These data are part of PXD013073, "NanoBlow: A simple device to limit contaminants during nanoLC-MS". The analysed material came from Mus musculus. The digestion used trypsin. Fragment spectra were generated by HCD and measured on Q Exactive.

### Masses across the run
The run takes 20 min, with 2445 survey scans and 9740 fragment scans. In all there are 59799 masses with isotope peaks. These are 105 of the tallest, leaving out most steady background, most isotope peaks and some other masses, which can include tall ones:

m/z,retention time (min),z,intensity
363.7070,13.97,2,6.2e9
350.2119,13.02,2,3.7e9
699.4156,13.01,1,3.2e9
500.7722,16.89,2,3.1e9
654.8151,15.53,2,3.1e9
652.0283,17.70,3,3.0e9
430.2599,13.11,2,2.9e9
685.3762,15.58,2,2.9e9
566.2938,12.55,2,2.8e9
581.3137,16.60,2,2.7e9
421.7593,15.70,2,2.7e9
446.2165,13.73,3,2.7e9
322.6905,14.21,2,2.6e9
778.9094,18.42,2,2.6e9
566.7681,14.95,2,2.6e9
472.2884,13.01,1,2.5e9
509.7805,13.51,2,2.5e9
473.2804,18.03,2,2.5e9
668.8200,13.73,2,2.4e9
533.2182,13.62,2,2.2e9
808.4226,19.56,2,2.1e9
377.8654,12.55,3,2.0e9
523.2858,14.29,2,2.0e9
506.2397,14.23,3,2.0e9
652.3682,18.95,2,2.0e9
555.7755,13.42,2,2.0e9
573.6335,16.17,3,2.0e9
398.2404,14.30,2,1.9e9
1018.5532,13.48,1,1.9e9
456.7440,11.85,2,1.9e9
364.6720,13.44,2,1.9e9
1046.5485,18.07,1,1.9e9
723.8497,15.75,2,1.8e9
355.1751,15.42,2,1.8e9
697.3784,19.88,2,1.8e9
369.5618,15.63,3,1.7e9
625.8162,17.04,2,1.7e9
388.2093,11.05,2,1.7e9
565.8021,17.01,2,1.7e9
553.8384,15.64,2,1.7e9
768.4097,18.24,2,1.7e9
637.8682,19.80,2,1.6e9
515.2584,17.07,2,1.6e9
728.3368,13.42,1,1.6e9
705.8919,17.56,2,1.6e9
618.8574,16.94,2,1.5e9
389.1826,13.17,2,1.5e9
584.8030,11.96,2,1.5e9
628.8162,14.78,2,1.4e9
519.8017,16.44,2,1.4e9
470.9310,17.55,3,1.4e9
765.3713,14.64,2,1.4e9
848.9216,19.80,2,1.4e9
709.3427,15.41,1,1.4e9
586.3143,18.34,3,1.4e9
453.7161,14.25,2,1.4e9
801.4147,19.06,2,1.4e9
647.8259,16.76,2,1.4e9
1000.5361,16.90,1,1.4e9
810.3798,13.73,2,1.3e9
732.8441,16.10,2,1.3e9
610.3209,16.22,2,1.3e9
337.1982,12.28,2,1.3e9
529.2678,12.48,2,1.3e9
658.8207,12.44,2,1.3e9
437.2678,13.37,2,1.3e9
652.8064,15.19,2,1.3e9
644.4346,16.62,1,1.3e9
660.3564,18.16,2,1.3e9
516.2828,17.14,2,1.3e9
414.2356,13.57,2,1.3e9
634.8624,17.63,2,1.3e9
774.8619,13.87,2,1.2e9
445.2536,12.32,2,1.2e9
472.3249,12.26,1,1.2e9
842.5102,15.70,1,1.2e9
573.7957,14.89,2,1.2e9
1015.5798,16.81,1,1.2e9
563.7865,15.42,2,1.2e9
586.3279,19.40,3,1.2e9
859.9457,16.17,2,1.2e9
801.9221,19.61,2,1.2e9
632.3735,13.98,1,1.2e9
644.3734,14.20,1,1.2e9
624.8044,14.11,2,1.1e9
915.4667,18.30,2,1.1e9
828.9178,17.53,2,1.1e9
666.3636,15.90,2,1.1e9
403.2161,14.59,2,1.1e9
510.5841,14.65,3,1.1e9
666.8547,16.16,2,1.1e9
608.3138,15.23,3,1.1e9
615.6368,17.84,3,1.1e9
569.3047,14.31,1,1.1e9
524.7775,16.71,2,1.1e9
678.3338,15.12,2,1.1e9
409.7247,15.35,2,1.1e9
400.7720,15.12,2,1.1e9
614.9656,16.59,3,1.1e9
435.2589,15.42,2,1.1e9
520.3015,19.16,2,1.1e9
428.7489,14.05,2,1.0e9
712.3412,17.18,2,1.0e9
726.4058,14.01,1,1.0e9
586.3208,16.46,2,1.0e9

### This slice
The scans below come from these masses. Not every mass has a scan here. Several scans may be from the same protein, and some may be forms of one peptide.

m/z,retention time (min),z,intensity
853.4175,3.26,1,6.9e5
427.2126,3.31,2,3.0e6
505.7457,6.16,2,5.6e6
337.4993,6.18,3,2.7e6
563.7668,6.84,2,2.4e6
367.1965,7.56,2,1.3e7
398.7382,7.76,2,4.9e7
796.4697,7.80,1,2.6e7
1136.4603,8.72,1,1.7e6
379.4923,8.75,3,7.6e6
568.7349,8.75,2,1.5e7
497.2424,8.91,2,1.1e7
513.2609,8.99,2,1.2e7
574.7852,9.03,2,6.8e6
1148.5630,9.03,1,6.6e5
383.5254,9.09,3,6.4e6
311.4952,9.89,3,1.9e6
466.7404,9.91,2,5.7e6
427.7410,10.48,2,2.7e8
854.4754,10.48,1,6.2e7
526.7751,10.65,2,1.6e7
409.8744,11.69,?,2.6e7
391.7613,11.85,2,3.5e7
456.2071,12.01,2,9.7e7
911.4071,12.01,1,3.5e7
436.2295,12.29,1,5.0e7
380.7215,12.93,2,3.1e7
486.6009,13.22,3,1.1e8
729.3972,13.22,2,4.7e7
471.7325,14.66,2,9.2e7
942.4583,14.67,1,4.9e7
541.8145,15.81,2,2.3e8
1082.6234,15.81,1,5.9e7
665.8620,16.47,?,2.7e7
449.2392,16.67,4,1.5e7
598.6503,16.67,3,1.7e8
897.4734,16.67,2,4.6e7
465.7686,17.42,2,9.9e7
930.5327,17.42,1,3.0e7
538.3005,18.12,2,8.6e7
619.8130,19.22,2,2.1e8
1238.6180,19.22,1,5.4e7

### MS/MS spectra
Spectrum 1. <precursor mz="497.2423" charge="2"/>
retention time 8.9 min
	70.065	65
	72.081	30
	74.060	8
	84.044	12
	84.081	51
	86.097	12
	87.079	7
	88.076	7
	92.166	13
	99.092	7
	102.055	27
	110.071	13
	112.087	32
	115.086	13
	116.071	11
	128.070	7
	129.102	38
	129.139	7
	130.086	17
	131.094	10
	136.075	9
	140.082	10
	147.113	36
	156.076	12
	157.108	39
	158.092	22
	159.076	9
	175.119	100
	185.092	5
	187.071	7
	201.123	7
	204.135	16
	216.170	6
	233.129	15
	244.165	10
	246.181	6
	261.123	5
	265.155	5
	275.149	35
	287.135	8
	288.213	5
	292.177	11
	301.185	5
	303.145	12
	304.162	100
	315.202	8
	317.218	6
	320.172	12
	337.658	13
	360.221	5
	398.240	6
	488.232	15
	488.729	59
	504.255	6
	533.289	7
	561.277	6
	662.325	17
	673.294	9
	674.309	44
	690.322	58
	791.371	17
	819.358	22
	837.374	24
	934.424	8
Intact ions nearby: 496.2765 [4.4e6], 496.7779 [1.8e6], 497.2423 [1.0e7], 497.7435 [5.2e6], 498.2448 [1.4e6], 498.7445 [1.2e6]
Suggested sequence: RYPSGEER
Est. probability: 99%
What each peak is:
  70.07 imm(P)
  84.04 imm(E-H2O)
  102.06 imm(E)
  112.09 imm(R-NH3)
  136.08 imm(Y)
  157.11 y1-H2O
  158.09 y1-NH3
  159.08 int(GE-CO)
  175.12 y1
  185.09 int(PS)
  187.07 int(GE)
  233.13 int(YP-CO)
  261.12 int(YP)
  287.14 y2-NH3
  292.18 a2
  303.15 b2-NH3
  304.16 y2
  320.17 b2
  337.66 y6++
  488.23 p-H2O++
  488.73 p-NH3++
  504.26 b4
  561.28 b5
  662.33 a6
  673.29 b6-NH3
  674.31 y6
  690.32 b6
  791.37 a7
  819.36 b7
  837.37 y7

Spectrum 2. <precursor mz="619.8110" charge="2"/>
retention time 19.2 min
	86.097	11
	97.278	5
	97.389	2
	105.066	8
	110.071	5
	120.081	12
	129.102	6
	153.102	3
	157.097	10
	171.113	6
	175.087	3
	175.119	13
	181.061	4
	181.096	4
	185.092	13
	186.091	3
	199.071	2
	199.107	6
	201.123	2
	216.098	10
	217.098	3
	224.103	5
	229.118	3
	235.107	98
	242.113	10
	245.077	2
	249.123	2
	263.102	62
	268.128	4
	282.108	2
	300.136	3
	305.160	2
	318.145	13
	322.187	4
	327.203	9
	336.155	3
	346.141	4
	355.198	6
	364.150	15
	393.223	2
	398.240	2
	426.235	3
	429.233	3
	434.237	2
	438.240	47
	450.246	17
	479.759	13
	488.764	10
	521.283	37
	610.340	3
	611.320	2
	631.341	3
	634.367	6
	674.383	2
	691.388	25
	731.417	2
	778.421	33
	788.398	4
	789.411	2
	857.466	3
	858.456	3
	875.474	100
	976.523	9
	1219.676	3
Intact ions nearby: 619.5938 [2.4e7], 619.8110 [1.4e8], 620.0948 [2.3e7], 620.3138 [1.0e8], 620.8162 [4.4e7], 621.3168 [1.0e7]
Suggested sequence: DFTPSGIAGAFR
Est. probability: 99%
What each peak is:
  86.10 imm(L/I)
  120.08 imm(F)
  157.10 int(PS-CO)
  171.11 int(GI)
  175.12 y1
  181.10 int(TP-H2O)
  185.09 int(PS)
  199.11 int(TP)
  224.10 int(PSG-H2O)
  235.11 a2
  242.11 int(PSG)
  249.12 int(FT)
  263.10 b2
  305.16 y2-NH3
  322.19 y2
  336.16 a3
  346.14 b3-H2O
  355.20 int(PSGI)
  364.15 b3
  393.22 y3
  426.24 int(PSGIA)
  429.23 y9-H2O++
  438.24 y9++
  450.25 y4
  479.76 y10-H2O++
  488.76 y10++
  521.28 y5
  634.37 y6
  691.39 y7
  778.42 y8
  857.47 y9-H2O
  875.47 y9
  976.52 y10

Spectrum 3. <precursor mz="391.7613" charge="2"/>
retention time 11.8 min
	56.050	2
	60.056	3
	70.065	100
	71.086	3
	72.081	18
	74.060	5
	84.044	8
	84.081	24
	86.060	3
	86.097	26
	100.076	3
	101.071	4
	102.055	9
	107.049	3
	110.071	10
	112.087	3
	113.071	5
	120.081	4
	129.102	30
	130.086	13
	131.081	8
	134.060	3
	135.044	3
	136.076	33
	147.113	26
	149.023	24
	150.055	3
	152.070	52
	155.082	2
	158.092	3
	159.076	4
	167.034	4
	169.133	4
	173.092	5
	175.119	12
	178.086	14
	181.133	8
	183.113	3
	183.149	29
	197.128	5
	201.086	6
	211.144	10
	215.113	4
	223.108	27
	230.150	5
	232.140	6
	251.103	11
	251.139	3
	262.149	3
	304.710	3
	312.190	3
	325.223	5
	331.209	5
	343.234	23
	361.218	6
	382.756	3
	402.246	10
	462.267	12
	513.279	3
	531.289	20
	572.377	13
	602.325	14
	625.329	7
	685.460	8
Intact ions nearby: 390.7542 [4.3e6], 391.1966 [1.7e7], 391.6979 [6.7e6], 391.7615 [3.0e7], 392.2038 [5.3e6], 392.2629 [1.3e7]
Suggested sequence: PLTKPVK
Est. probability: 95%
What each peak is:
  70.07 imm(P)
  72.08 imm(V)
  74.06 imm(T)
  84.08 imm(K-NH3)
  86.10 imm(L/I)
  129.10 y1-H2O
  130.09 y1-NH3
  147.11 y1
  183.15 a2
  211.14 b2
  312.19 b3
  325.22 y3-H2O
  343.23 y3
  382.76 p-H2O++
  572.38 y5
  685.46 y6

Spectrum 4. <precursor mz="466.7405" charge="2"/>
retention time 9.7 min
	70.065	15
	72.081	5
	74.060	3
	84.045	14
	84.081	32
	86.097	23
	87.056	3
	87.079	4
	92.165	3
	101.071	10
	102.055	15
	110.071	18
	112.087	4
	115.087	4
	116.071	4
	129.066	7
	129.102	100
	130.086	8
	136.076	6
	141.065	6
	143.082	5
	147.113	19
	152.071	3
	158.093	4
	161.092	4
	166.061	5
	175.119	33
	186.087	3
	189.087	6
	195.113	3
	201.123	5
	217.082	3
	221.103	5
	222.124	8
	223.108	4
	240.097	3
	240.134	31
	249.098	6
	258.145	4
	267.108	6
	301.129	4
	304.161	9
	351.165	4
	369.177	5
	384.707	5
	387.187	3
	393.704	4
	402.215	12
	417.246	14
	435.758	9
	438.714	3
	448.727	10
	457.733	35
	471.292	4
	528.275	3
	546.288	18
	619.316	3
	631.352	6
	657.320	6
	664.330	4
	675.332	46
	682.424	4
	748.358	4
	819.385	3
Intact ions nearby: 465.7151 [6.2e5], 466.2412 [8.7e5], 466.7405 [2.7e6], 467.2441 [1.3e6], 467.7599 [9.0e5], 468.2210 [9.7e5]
Suggested sequence: EKEELER
Est. probability: 85%
Runners-up: anything else (15%)
What each peak is:
  84.05 imm(E-H2O)
  84.08 imm(K-NH3)
  86.10 imm(L/I)
  102.06 a1
  112.09 imm(R-NH3)
  158.09 y1-NH3
  175.12 y1
  240.13 b2-H2O
  258.15 b2
  304.16 y2
  369.18 b3-H2O
  387.19 b3
  393.70 y6-NH3++
  402.22 y6++
  417.25 y3
  457.73 p-H2O++
  528.28 y4-H2O
  546.29 y4
  657.32 y5-H2O
  675.33 y5

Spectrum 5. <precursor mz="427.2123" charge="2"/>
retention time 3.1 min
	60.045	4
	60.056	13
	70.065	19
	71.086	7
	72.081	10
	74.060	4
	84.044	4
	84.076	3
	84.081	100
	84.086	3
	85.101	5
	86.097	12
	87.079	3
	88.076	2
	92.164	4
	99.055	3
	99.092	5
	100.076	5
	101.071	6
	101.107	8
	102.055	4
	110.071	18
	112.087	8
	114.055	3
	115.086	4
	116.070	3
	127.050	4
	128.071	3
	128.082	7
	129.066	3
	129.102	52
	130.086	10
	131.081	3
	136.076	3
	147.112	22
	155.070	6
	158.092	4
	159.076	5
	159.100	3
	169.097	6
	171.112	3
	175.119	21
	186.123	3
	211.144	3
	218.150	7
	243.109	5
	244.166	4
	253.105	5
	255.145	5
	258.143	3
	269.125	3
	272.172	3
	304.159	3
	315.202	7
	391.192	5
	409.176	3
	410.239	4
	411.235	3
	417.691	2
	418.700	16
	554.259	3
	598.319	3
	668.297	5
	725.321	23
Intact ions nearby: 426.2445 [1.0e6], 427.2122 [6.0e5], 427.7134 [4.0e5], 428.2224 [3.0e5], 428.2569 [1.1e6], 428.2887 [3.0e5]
Suggested sequence: KGNYSER
Est. probability: 99%
What each peak is:
  60.05 imm(S)
  84.04 imm(E-H2O)
  84.08 imm(K-NH3)
  101.11 a1
  102.06 imm(E)
  112.09 imm(R-NH3)
  136.08 imm(Y)
  158.09 y1-NH3
  169.10 b2-NH3
  175.12 y1
  186.12 b2
  272.17 a3
  304.16 y2
  391.19 y3
  418.70 p-NH3++
  554.26 y4
  668.30 y5
  725.32 y6

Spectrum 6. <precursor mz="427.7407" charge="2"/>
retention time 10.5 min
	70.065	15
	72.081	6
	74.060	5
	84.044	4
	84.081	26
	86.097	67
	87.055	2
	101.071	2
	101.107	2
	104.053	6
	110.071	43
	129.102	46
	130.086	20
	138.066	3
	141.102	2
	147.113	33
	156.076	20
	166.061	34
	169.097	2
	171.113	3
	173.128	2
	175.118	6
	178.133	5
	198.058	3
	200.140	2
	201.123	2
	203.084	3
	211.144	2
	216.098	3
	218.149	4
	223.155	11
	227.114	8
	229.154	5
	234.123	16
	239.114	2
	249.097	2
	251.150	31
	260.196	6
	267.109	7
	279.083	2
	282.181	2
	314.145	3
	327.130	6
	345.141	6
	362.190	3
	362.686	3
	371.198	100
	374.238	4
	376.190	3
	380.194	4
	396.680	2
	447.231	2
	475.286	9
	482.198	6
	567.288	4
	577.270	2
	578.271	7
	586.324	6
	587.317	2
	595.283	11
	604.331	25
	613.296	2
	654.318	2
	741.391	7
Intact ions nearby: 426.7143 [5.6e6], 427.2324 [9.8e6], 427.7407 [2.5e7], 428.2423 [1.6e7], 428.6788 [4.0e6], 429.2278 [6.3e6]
Suggested sequence: IHETNLK
Est. probability: 99%
What each peak is:
  74.06 imm(T)
  84.04 imm(E-H2O)
  84.08 imm(K-NH3)
  86.10 imm(L/I)
  87.06 imm(N)
  101.11 imm(K)
  110.07 imm(H)
  129.10 y1-H2O
  130.09 y1-NH3
  147.11 y1
  216.10 int(TN)
  223.16 a2
  239.11 int(HE-CO)
  249.10 int(HE-H2O)
  251.15 b2
  260.20 y2
  267.11 int(HE)
  327.13 int(ETN-H2O)
  345.14 int(ETN)
  362.19 y6-H2O++
  362.69 y6-NH3++
  371.20 y6++
  374.24 y3
  380.19 b3
  475.29 y4
  482.20 int(HETN)
  567.29 a5
  577.27 b5-H2O
  586.32 y5-H2O
  595.28 b5
  604.33 y5
  741.39 y6

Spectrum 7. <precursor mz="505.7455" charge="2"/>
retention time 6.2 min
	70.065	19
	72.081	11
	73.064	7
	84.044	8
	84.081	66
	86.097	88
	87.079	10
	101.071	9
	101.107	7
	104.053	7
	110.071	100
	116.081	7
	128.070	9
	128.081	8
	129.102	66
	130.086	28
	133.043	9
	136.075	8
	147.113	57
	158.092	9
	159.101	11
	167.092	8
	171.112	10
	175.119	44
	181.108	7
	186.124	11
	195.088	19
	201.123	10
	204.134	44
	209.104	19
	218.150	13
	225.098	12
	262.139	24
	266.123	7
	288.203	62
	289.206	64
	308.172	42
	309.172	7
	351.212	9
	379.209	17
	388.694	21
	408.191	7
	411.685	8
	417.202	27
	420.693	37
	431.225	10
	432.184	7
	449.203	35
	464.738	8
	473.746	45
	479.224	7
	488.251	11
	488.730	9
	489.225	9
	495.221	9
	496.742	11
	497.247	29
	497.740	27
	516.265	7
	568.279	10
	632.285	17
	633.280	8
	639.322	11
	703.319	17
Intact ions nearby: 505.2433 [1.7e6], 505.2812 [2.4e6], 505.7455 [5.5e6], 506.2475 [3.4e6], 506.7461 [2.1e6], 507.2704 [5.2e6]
Suggested sequence: IGHAHSGM(ox)GK
Est. probability: 99%
What each peak is:
  84.08 imm(K-NH3)
  86.10 imm(L/I)
  101.11 imm(K)
  104.05 imm(M)
  110.07 imm(H)
  129.10 y1-H2O
  130.09 y1-NH3
  147.11 y1
  171.11 b2
  186.12 y2-H2O
  204.13 y2
  266.12 int(GHA)
  308.17 b3
  351.21 a4
  379.21 b4
  388.69 y8-CH4SO++
  408.19 y4
  411.69 y8-H2O++
  417.20 y9-CH4SO++
  420.69 y8++
  431.23 y5-CH4SO
  449.20 y9++
  473.75 p-CH4SO++
  495.22 y5
  496.74 p-H2O++
  516.27 b5
  568.28 y6-CH4SO
  632.29 y6
  639.32 y7-CH4SO
  703.32 y7

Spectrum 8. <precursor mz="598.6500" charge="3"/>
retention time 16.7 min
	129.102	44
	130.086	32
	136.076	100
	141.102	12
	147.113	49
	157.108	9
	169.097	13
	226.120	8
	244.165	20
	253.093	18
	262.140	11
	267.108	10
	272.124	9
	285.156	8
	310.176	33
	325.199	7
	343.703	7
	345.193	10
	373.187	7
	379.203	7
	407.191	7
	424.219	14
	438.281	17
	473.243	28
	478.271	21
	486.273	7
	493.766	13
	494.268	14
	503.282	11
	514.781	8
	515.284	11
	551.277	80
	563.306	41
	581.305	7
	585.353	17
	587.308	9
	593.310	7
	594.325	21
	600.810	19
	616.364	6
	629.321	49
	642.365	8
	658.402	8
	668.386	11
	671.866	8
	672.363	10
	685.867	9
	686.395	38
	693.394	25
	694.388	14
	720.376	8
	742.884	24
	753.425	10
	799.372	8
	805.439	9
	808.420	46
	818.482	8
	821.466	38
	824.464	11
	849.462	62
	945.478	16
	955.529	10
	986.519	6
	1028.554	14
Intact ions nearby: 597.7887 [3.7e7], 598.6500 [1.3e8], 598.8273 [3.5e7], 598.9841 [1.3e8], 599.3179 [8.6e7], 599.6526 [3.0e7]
Suggested sequence: RPAIFTYHDVGLNYK
Est. probability: 99%
What each peak is:
  129.10 y1-H2O
  130.09 y1-NH3
  136.08 imm(Y)
  141.10 int(PA-CO)
  147.11 y1
  169.10 int(PA)
  253.09 int(HD)
  272.12 int(DVG)
  285.16 int(GLN)
  310.18 y2
  325.20 b3
  343.70 b6++
  407.19 y3-NH3
  424.22 y3
  438.28 b4
  473.24 y8++
  493.77 b8++
  494.27 b8++ isotope
  551.28 b9++
  585.35 b5
  594.33 y5
  600.81 b10++
  629.32 b11++
  658.40 a6
  668.39 b6-H2O
  685.87 b12++
  686.40 b6
  693.39 y6
  742.88 b13++
  808.42 y7
  821.47 a7
  849.46 b7
  945.48 y8
  986.52 b8

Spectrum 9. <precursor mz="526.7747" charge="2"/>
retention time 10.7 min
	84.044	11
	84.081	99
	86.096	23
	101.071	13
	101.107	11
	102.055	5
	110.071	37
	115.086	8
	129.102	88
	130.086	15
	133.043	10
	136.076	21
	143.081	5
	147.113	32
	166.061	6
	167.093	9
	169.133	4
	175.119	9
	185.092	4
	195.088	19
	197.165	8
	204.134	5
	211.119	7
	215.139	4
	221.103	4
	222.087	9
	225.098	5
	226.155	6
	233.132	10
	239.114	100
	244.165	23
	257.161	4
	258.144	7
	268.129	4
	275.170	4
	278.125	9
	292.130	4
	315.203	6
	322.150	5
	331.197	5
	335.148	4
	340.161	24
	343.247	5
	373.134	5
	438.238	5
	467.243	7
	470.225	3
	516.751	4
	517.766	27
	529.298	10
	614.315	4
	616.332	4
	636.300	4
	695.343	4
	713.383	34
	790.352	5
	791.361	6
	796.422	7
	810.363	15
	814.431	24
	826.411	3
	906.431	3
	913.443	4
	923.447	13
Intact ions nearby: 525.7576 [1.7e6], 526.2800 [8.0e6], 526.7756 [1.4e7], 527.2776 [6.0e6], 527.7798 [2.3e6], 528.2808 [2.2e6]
Suggested sequence: THTPSPTSPK
Est. probability: 99%
What each peak is:
  84.08 imm(K-NH3)
  101.11 imm(K)
  110.07 imm(H)
  129.10 y1-H2O
  130.09 y1-NH3
  147.11 y1
  185.09 int(PS)
  211.12 a2
  221.10 b2-H2O
  226.16 y2-H2O
  239.11 b2
  244.17 y2
  322.15 b3-H2O
  331.20 y3
  340.16 b3
  467.24 y9-H2O++
  470.23 int(PSPTS)
  517.77 p-H2O++
  529.30 y5
  616.33 y6
  713.38 y7
  791.36 b8-H2O
  796.42 y8-H2O
  814.43 y8
  906.43 b9

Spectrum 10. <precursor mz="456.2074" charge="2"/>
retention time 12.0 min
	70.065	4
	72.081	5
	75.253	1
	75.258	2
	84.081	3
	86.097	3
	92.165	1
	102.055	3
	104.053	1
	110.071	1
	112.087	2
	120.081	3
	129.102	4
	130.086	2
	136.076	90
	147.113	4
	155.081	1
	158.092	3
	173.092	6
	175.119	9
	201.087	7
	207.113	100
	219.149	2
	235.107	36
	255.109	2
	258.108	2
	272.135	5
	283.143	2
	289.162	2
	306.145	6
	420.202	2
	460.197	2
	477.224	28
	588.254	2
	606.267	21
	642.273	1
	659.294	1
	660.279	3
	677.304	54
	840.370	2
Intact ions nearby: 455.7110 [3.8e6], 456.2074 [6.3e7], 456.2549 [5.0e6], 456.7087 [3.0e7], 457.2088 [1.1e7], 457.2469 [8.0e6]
Suggested sequence: AYAEGMNR
Est. probability: 99%
What each peak is:
  102.06 imm(E)
  104.05 imm(M)
  112.09 imm(R-NH3)
  136.08 imm(Y)
  158.09 y1-NH3
  173.09 int(AE-CO)
  175.12 y1
  201.09 int(AE)
  207.11 a2
  235.11 b2
  258.11 int(AEG)
  272.14 y2-NH3
  289.16 y2
  306.15 b3
  420.20 y3
  460.20 y4-NH3
  477.22 y4
  588.25 y5-H2O
  606.27 y5
  659.29 y6-H2O
  660.28 y6-NH3
  677.30 y6
  840.37 y7

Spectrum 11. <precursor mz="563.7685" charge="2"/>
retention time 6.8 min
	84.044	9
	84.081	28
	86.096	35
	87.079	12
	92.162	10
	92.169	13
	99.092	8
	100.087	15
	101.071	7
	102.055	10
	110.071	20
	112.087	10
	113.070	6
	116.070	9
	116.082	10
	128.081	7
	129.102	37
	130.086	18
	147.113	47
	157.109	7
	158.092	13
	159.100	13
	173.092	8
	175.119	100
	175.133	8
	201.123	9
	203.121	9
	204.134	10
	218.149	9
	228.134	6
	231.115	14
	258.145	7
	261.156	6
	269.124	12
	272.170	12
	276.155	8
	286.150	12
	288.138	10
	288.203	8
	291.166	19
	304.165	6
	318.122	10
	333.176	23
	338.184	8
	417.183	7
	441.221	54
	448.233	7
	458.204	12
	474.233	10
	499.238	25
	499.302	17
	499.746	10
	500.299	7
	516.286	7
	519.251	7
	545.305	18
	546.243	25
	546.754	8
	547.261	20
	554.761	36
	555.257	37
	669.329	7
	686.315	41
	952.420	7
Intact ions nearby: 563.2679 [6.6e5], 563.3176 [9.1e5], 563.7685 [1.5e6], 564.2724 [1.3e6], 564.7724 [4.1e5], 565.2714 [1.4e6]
Suggested sequence: ERGDIN(deam)HER
Est. probability: 95%
What each peak is:
  84.04 imm(E-H2O)
  86.10 imm(L/I)
  102.06 a1
  110.07 imm(H)
  112.09 imm(R-NH3)
  157.11 y1-H2O
  158.09 y1-NH3
  175.12 y1
  269.12 b2-NH3
  286.15 b2
  304.17 y2
  441.22 y3
  458.20 b4
  499.24 y8++
  554.76 p-H2O++
  555.26 p-NH3++
  669.33 y5
  686.32 b6
  952.42 b8

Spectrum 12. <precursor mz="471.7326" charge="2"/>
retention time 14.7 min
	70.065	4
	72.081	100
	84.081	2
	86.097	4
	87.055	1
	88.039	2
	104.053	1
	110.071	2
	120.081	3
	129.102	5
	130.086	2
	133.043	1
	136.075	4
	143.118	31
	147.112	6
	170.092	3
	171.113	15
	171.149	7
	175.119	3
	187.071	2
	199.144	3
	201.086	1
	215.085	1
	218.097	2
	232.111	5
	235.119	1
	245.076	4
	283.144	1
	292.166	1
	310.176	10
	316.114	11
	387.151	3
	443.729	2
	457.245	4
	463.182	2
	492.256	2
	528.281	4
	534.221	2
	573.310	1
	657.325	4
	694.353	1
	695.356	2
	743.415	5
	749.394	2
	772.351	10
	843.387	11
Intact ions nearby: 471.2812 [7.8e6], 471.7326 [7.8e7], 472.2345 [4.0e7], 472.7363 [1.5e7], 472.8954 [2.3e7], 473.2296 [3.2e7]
Suggested sequence: VADEAFYK
Est. probability: 99%
What each peak is:
  72.08 imm(V)
  84.08 imm(K-NH3)
  88.04 imm(D)
  120.08 imm(F)
  129.10 y1-H2O
  130.09 y1-NH3
  136.08 imm(Y)
  143.12 a2
  147.11 y1
  171.11 b2
  187.07 int(AD)
  201.09 int(EA)
  245.08 int(DE)
  292.17 y2-H2O
  310.18 y2
  316.11 int(ADE)
  387.15 int(ADEA)
  457.25 y3
  463.18 int(DEAF)
  528.28 y4
  657.33 y5
  772.35 y6
  843.39 y7

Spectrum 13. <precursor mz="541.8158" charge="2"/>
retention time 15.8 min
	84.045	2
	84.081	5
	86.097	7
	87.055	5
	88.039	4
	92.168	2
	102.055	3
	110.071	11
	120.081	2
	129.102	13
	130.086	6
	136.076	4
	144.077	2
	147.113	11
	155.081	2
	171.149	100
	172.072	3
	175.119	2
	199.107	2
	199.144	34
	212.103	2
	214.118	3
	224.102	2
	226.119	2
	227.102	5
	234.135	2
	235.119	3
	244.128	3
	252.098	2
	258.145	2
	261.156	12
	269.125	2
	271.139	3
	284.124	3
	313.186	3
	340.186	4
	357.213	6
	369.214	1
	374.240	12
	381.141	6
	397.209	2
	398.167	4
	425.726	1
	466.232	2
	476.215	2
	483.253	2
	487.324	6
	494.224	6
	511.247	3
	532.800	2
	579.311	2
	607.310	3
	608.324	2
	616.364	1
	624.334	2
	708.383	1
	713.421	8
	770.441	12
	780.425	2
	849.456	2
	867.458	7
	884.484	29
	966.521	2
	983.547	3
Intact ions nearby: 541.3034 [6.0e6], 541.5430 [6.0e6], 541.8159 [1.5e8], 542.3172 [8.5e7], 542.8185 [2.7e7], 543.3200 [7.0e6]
Suggested sequence: VVNGPEILNK
Est. probability: 99%
What each peak is:
  84.05 imm(E-H2O)
  84.08 imm(K-NH3)
  86.10 imm(L/I)
  87.06 imm(N)
  102.06 imm(E)
  129.10 y1-H2O
  130.09 y1-NH3
  144.08 int(NG-CO)
  147.11 y1
  155.08 int(GP)
  171.15 a2
  172.07 int(NG)
  199.11 int(PE-CO)
  199.14 b2
  214.12 int(VN)
  227.10 int(PE)
  244.13 y2-NH3
  261.16 y2
  269.13 int(NGP)
  271.14 int(VNG)
  284.12 int(GPE)
  313.19 b3
  340.19 int(PEI)
  357.21 y6++
  374.24 y3
  397.21 int(GPEI)
  398.17 int(NGPE)
  487.32 y4
  616.36 y5
  713.42 y6
  770.44 y7
  867.46 y8-NH3
  884.48 y8
  966.52 y9-NH3
  983.55 y9

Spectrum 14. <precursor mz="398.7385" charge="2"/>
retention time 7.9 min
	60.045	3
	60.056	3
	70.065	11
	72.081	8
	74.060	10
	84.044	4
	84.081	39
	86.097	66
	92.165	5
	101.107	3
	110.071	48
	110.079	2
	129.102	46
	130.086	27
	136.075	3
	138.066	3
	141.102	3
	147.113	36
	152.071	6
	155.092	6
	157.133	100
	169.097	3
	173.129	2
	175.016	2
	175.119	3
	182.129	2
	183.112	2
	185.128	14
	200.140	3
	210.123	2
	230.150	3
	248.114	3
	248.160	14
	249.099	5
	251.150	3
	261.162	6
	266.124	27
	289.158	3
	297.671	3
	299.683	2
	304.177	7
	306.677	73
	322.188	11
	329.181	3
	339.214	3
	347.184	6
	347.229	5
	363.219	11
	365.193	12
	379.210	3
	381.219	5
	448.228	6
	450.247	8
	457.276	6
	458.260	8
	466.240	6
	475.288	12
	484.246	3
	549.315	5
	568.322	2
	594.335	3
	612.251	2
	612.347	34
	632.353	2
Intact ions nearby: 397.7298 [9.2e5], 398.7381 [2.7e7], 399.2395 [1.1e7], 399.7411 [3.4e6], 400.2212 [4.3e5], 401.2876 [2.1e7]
Suggested sequence: AIHQVTK
Est. probability: 99%
What each peak is:
  72.08 imm(V)
  74.06 imm(T)
  84.04 imm(Q-NH3)
  84.08 imm(K-NH3)
  86.10 imm(L/I)
  101.11 imm(K)
  110.07 imm(H)
  129.10 y1-H2O
  130.09 y1-NH3
  147.11 y1
  157.13 a2
  185.13 b2
  230.15 y2-H2O
  248.16 y2
  251.15 int(IH)
  266.12 int(HQ)
  297.67 y5-H2O++
  304.18 b3-H2O
  306.68 y5++
  322.19 b3
  329.18 int(QVT)
  347.23 y3
  363.22 y6++
  365.19 int(HQV)
  379.21 int(IHQ)
  450.25 b4
  457.28 y4-H2O
  458.26 y4-NH3
  466.24 int(HQVT)
  475.29 y4
  549.32 b5
  594.34 y5-H2O
  612.35 y5
  632.35 b6-H2O

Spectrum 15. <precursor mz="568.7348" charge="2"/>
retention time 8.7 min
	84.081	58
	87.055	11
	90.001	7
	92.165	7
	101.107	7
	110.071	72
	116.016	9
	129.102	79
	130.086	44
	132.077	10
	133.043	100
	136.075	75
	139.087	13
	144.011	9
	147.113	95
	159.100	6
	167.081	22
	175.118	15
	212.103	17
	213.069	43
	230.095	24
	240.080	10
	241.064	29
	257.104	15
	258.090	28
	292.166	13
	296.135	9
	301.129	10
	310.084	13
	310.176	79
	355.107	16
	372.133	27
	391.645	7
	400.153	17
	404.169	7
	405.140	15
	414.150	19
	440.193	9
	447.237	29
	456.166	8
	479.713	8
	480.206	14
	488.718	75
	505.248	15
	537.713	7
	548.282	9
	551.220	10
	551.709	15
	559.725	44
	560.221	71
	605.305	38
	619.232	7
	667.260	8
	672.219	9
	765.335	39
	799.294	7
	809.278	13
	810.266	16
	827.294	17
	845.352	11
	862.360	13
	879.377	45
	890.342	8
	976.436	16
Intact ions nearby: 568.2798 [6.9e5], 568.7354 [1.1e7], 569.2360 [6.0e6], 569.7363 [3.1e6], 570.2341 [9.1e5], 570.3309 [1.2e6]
Suggested sequence: C(cam)PNC(cam)GTHYK
Est. probability: 99%
What each peak is:
  84.08 imm(K-NH3)
  87.06 imm(N)
  101.11 imm(K)
  110.07 imm(H)
  129.10 y1-H2O
  130.09 y1-NH3
  133.04 a1
  136.08 imm(Y)
  147.11 y1
  212.10 int(PN)
  230.10 a2
  240.08 b2-H2O
  258.09 b2
  292.17 y2-H2O
  296.14 int(GTH)
  301.13 int(HY)
  310.18 y2
  355.11 b3-NH3
  372.13 b3
  414.15 b7++
  440.19 y7++
  447.24 y3
  456.17 int(C(cam)GTH)
  479.71 y8-H2O++
  480.21 y8-NH3++
  488.72 y8++
  548.28 y4
  559.73 p-H2O++
  560.22 p-NH3++
  605.31 y5
  667.26 int(PNC(cam)GTH)
  672.22 b6-H2O
  765.34 y6
  799.29 a7
  809.28 b7-H2O
  810.27 b7-NH3
  827.29 b7
  862.36 y7-NH3
  879.38 y7
  976.44 y8

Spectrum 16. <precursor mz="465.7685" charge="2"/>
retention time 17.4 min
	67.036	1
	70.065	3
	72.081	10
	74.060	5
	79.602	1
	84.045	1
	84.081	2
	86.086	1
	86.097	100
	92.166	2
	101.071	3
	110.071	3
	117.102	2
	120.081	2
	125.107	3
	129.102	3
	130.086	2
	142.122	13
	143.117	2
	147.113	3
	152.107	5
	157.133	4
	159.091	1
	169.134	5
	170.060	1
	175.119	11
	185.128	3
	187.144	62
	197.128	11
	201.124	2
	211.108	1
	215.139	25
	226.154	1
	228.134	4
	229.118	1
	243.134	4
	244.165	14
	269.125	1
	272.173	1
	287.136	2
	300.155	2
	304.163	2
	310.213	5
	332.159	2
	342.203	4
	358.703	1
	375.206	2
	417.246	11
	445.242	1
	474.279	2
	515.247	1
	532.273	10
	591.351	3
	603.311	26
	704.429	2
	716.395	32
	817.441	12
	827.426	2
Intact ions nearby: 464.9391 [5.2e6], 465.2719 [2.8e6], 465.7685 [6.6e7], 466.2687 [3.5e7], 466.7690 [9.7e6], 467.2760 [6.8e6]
Suggested sequence: LTLADIER
Est. probability: 90%
What each peak is:
  74.06 imm(T)
  84.05 imm(E-H2O)
  86.10 imm(L/I)
  157.13 int(LA-CO)
  175.12 y1
  185.13 int(LA)
  187.14 a2
  197.13 b2-H2O
  201.12 int(DI-CO)
  215.14 b2
  229.12 int(DI)
  243.13 int(IE)
  287.14 y2-NH3
  300.16 int(LAD)
  304.16 y2
  310.21 b3-H2O
  358.70 y6++
  417.25 y3
  515.25 y4-NH3
  532.27 y4
  603.31 y5
  716.40 y6
  817.44 y7

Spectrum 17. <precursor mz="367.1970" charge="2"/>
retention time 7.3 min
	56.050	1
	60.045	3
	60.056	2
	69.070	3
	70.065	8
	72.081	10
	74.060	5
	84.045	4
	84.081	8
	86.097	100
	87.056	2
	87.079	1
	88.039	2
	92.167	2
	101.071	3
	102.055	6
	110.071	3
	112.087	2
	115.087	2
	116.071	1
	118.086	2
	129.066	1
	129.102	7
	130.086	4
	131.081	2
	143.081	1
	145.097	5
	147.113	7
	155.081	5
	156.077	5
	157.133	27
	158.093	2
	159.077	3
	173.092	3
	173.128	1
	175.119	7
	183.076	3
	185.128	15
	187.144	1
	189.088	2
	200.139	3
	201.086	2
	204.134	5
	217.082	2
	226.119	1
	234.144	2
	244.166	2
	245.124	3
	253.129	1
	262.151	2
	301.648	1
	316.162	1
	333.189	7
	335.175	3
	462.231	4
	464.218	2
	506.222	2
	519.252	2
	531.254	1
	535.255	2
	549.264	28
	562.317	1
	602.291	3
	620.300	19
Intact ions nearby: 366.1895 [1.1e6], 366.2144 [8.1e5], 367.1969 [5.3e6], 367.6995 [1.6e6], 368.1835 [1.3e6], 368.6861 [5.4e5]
Suggested sequence: IASEASR
Est. probability: 99%
What each peak is:
  60.05 imm(S)
  84.05 imm(E-H2O)
  86.10 imm(L/I)
  102.06 imm(E)
  112.09 imm(R-NH3)
  131.08 int(AS-CO)
  157.13 a2
  158.09 y1-NH3
  159.08 int(AS)
  173.09 int(EA-CO)
  175.12 y1
  183.08 int(EA-H2O)
  185.13 b2
  189.09 int(SE-CO)
  201.09 int(EA)
  217.08 int(SE)
  244.17 a3
  245.12 y2-NH3
  262.15 y2
  301.65 y6-H2O++
  316.16 y3-NH3
  333.19 y3
  462.23 y4
  531.25 y5-H2O
  549.26 y5
  602.29 y6-H2O
  620.30 y6

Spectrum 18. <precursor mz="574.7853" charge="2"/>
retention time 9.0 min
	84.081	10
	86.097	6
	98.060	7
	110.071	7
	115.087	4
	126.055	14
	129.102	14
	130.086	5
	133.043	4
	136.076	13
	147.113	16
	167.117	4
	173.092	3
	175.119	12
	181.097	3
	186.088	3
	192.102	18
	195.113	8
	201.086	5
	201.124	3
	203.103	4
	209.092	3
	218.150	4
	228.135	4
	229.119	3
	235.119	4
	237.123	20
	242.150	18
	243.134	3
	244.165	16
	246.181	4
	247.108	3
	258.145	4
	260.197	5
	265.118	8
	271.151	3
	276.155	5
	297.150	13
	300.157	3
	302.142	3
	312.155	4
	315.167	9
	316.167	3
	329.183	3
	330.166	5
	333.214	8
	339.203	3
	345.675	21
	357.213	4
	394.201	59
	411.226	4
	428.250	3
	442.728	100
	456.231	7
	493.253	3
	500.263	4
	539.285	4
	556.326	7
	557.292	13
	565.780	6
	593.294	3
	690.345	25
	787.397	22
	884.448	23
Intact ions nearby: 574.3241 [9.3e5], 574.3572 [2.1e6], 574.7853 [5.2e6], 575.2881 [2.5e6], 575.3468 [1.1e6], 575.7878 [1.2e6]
Suggested sequence: YTPPPHHSGR
Est. probability: 99%
What each peak is:
  110.07 imm(H)
  136.08 imm(Y)
  167.12 int(PP-CO)
  175.12 y1
  195.11 int(PP)
  235.12 int(PH)
  237.12 a2
  247.11 b2-H2O
  265.12 b2
  297.15 y5++
  345.68 y6++
  394.20 y7++
  442.73 y8++
  456.23 y4
  493.25 y9++
  565.78 p-H2O++
  593.29 y5
  690.35 y6
  787.40 y7
  884.45 y8

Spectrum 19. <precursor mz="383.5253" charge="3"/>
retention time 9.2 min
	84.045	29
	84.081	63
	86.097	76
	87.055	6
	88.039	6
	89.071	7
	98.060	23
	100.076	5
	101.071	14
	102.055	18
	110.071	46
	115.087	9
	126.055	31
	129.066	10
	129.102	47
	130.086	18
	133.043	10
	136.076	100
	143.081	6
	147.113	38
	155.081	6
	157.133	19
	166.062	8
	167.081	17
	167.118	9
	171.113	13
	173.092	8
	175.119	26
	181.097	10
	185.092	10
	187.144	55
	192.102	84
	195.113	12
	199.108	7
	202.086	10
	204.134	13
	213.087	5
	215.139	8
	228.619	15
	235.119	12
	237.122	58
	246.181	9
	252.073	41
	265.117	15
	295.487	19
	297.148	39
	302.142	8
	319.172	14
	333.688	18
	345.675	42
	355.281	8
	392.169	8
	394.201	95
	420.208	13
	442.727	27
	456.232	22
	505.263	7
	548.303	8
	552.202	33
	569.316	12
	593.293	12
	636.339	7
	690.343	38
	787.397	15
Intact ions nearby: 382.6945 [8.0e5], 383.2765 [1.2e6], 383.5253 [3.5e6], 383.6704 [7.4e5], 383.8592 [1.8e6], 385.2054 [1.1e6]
Same neutral mass as scan 18, at another charge and at about the same time. Shared peaks include scan 18's y4, y5, y5++, y6, y6++, y7, y7++ and y8++.
Suggested sequence: YTPPPHHSGR
Est. probability: 99%
What each peak is:
  110.07 imm(H)
  136.08 imm(Y)
  175.12 y1
  228.62 y4++
  237.12 a2
  265.12 b2
  295.49 y8+++
  297.15 y5++
  319.17 y3
  345.68 y6++
  394.20 y7++
  442.73 y8++
  456.23 y4
  593.29 y5
  690.34 y6
  787.40 y7

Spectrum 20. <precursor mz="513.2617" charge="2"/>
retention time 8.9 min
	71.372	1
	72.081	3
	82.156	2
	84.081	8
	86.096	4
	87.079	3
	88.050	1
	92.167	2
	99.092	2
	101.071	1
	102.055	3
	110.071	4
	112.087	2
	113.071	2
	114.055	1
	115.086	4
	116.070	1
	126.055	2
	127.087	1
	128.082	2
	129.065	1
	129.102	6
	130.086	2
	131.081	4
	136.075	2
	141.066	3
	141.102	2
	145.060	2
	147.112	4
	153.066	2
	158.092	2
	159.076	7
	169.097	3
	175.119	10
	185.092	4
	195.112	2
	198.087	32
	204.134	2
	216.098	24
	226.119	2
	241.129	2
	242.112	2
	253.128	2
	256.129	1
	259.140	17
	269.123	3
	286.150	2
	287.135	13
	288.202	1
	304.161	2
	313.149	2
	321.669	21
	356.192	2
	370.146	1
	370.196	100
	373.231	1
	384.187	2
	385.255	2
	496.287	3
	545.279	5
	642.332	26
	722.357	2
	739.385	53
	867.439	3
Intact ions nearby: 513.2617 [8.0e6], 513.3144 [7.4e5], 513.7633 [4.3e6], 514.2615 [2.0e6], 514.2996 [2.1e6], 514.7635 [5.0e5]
Suggested sequence: ASGAPPGGQQR
Est. probability: 99%
What each peak is:
  101.07 imm(Q)
  112.09 imm(R-NH3)
  129.07 int(GA)
  131.08 a2
  141.07 b2-H2O
  141.10 int(AP-CO)
  145.06 int(SG)
  158.09 y1-NH3
  159.08 b2
  169.10 int(AP)
  175.12 y1
  195.11 int(PP)
  198.09 b3-H2O
  216.10 b3
  226.12 int(GAP)
  259.14 a4
  269.12 b4-H2O
  286.15 y2-NH3
  287.14 b4
  313.15 int(SGAP)
  321.67 y6++
  356.19 a5
  370.20 y7++
  384.19 b5
  545.28 y5
  642.33 y6
  722.36 y7-NH3
  739.39 y7
  867.44 y9

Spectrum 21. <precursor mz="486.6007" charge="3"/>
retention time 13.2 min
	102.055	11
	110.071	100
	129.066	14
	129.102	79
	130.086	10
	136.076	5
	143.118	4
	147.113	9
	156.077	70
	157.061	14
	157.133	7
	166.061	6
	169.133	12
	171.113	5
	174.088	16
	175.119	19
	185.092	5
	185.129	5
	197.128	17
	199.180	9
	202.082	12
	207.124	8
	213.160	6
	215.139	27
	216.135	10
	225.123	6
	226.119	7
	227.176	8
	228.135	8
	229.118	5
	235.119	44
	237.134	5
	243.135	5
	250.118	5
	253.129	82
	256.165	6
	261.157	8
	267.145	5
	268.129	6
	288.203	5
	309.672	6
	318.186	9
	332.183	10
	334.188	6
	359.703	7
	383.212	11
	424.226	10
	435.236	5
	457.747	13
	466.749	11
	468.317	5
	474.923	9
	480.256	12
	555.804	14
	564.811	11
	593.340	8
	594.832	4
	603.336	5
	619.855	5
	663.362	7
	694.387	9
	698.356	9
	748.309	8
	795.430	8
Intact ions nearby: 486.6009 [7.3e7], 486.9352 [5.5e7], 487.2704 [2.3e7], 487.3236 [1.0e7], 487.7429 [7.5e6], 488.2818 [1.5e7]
Suggested sequence: NSKPVHTTILNPH
Est. probability: 99%
What each peak is:
  110.07 imm(H)
  156.08 y1
  169.13 int(PV-CO)
  174.09 a2
  197.13 int(PV)
  199.18 int(IL-CO)
  202.08 b2
  215.14 int(TI)
  216.14 int(SK)
  227.18 int(IL)
  228.14 int(LN)
  235.12 y2-H2O
  237.13 int(VH)
  253.13 y2
  332.18 b6++
  334.19 int(PVH)
  424.23 b8-H2O++
  435.24 int(PVHT)
  457.75 y8-H2O++
  466.75 y8++
  480.26 y4
  555.80 y10-H2O++
  564.81 y10++
  593.34 y5
  603.34 b11++
  619.86 y11-H2O++
  663.36 b6
  694.39 y6
  795.43 y7

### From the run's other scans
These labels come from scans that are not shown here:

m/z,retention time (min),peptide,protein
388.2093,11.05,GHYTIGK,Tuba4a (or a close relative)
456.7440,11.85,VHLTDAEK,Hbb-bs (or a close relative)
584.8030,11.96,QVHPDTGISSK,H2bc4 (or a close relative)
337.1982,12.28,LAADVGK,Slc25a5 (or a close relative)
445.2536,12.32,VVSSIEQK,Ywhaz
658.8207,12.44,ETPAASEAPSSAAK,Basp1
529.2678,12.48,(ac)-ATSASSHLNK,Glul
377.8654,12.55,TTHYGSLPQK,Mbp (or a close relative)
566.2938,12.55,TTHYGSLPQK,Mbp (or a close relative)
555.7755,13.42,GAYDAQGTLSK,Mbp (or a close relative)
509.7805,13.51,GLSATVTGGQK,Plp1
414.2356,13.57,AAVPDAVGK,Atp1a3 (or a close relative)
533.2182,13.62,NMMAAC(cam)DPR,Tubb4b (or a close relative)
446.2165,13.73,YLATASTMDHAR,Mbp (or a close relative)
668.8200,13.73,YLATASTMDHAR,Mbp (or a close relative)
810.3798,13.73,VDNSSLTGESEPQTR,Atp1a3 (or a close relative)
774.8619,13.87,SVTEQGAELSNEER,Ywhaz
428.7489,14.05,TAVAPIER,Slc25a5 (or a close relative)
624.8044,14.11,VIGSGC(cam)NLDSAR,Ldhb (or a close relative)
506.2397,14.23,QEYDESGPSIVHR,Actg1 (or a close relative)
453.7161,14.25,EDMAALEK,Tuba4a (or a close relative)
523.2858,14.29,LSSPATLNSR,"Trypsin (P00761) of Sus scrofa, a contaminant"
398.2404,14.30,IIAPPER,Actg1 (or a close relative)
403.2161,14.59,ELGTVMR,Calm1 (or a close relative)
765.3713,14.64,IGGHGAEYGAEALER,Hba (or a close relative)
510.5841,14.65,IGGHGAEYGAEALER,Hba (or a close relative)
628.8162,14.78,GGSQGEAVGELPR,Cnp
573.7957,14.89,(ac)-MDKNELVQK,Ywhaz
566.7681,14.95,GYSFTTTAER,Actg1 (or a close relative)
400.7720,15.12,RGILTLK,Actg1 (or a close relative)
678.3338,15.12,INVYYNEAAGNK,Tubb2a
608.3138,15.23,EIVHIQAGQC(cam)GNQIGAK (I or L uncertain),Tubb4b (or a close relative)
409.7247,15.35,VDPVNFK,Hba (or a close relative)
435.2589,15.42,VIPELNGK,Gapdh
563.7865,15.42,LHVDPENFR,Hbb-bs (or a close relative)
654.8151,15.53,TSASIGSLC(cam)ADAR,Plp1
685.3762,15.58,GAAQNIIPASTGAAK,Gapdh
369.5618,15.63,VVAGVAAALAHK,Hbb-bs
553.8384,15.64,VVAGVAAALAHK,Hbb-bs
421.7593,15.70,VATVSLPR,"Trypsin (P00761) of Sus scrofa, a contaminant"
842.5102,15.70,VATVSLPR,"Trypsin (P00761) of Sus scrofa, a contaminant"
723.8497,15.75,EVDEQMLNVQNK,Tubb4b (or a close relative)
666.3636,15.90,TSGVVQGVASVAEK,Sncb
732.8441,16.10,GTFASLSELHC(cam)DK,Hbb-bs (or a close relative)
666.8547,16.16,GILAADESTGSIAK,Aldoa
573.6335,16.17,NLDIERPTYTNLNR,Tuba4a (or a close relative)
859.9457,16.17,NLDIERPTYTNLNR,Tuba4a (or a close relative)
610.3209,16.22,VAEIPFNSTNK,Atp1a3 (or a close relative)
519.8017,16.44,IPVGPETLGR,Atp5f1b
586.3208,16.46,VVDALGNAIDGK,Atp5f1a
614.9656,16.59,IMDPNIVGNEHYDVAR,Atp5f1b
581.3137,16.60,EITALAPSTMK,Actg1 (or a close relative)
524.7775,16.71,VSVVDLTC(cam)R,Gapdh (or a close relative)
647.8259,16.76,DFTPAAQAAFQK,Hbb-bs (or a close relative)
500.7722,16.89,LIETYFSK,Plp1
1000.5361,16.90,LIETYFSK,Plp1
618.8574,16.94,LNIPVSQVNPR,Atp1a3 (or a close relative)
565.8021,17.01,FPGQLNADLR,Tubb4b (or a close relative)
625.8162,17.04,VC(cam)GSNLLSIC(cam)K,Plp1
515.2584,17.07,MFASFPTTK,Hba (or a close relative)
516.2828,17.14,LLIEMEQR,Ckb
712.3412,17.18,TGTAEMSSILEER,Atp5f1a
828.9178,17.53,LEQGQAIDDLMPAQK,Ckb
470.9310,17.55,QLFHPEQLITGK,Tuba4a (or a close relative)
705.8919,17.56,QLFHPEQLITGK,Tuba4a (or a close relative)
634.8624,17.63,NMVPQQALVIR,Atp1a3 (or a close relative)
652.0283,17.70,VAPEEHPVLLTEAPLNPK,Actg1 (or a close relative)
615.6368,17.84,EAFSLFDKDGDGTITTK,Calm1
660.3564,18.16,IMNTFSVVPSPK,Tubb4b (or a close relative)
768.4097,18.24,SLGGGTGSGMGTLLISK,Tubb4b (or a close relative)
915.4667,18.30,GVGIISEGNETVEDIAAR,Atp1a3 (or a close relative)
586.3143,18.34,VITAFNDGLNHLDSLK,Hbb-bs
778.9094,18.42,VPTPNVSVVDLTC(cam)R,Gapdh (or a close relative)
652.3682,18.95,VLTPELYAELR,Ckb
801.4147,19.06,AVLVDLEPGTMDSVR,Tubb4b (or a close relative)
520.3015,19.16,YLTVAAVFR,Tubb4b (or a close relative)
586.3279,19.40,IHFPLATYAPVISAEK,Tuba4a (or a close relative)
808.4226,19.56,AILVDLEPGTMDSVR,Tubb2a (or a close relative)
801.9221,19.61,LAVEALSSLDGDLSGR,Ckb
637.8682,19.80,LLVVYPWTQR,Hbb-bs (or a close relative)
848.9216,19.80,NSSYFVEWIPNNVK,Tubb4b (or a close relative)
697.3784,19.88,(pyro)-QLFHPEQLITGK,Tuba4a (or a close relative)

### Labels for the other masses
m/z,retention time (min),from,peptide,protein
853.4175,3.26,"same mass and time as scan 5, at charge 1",KGNYSER,H2ac4 (or a close relative)
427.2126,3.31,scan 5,KGNYSER,H2ac4 (or a close relative)
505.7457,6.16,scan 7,IGHAHSGM(ox)GK,Syn2
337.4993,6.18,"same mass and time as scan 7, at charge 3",IGHAHSGM(ox)GK,Syn2
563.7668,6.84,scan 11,ERGDIN(deam)HER,Atp1b1
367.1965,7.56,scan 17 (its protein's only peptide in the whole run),IASEASR,H2bc7 (or a close relative) (rests on one peptide)
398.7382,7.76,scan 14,AIHQVTK,Got2
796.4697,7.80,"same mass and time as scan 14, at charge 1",AIHQVTK,Got2
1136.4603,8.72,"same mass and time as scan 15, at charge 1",C(cam)PNC(cam)GTHYK,Cox5b
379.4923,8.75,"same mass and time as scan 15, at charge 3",C(cam)PNC(cam)GTHYK,Cox5b
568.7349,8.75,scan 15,C(cam)PNC(cam)GTHYK,Cox5b
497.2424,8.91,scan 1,RYPSGEER,Ndufs8
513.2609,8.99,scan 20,ASGAPPGGQQR,Syn1
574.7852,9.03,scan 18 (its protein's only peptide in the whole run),YTPPPHHSGR,Ndufs5 (rests on one peptide)
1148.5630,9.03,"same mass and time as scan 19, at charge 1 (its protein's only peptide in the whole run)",YTPPPHHSGR,Ndufs5 (rests on one peptide)
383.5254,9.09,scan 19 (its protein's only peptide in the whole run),YTPPPHHSGR,Ndufs5 (rests on one peptide)
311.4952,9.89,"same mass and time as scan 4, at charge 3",EKEELER,-
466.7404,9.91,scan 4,EKEELER,-
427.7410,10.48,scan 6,IHETNLK,Aco2
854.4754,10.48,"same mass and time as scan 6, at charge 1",IHETNLK,Aco2
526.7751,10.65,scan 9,THTPSPTSPK,Cap2
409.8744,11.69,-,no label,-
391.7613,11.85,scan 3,PLTKPVK,Cend1
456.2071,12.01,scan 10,AYAEGMNR,Cs
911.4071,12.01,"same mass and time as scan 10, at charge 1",AYAEGMNR,Cs
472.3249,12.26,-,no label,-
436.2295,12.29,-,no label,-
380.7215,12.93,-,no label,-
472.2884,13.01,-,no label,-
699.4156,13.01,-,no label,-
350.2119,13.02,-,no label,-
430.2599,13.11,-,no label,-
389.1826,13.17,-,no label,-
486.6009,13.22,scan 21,NSKPVHTTILNPH,Camk2a
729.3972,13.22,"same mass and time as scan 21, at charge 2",NSKPVHTTILNPH,Camk2a
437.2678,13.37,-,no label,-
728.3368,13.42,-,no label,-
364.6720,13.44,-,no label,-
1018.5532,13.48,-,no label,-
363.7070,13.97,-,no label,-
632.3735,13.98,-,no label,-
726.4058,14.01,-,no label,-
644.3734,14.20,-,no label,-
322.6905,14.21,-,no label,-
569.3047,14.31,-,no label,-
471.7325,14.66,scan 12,VADEAFYK,Clta
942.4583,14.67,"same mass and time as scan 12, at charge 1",VADEAFYK,Clta
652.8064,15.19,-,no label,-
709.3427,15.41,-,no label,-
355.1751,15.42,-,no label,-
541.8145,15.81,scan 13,VVNGPEILNK,Nsf
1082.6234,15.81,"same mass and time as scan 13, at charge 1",VVNGPEILNK,Nsf
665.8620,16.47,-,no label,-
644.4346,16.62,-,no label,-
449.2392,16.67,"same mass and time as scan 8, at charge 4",RPAIFTYHDVGLNYK,Ndrg2
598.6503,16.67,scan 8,RPAIFTYHDVGLNYK,Ndrg2
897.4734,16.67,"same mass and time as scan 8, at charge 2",RPAIFTYHDVGLNYK,Ndrg2
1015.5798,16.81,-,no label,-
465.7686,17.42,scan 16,LTLADIER,Slc25a12
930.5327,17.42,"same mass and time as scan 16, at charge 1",LTLADIER,Slc25a12
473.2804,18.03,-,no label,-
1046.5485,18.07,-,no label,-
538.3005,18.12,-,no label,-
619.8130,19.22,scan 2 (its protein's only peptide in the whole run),DFTPSGIAGAFR,Atp5mf (rests on one peptide)
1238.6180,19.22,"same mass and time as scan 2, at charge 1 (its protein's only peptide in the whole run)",DFTPSGIAGAFR,Atp5mf (rests on one peptide)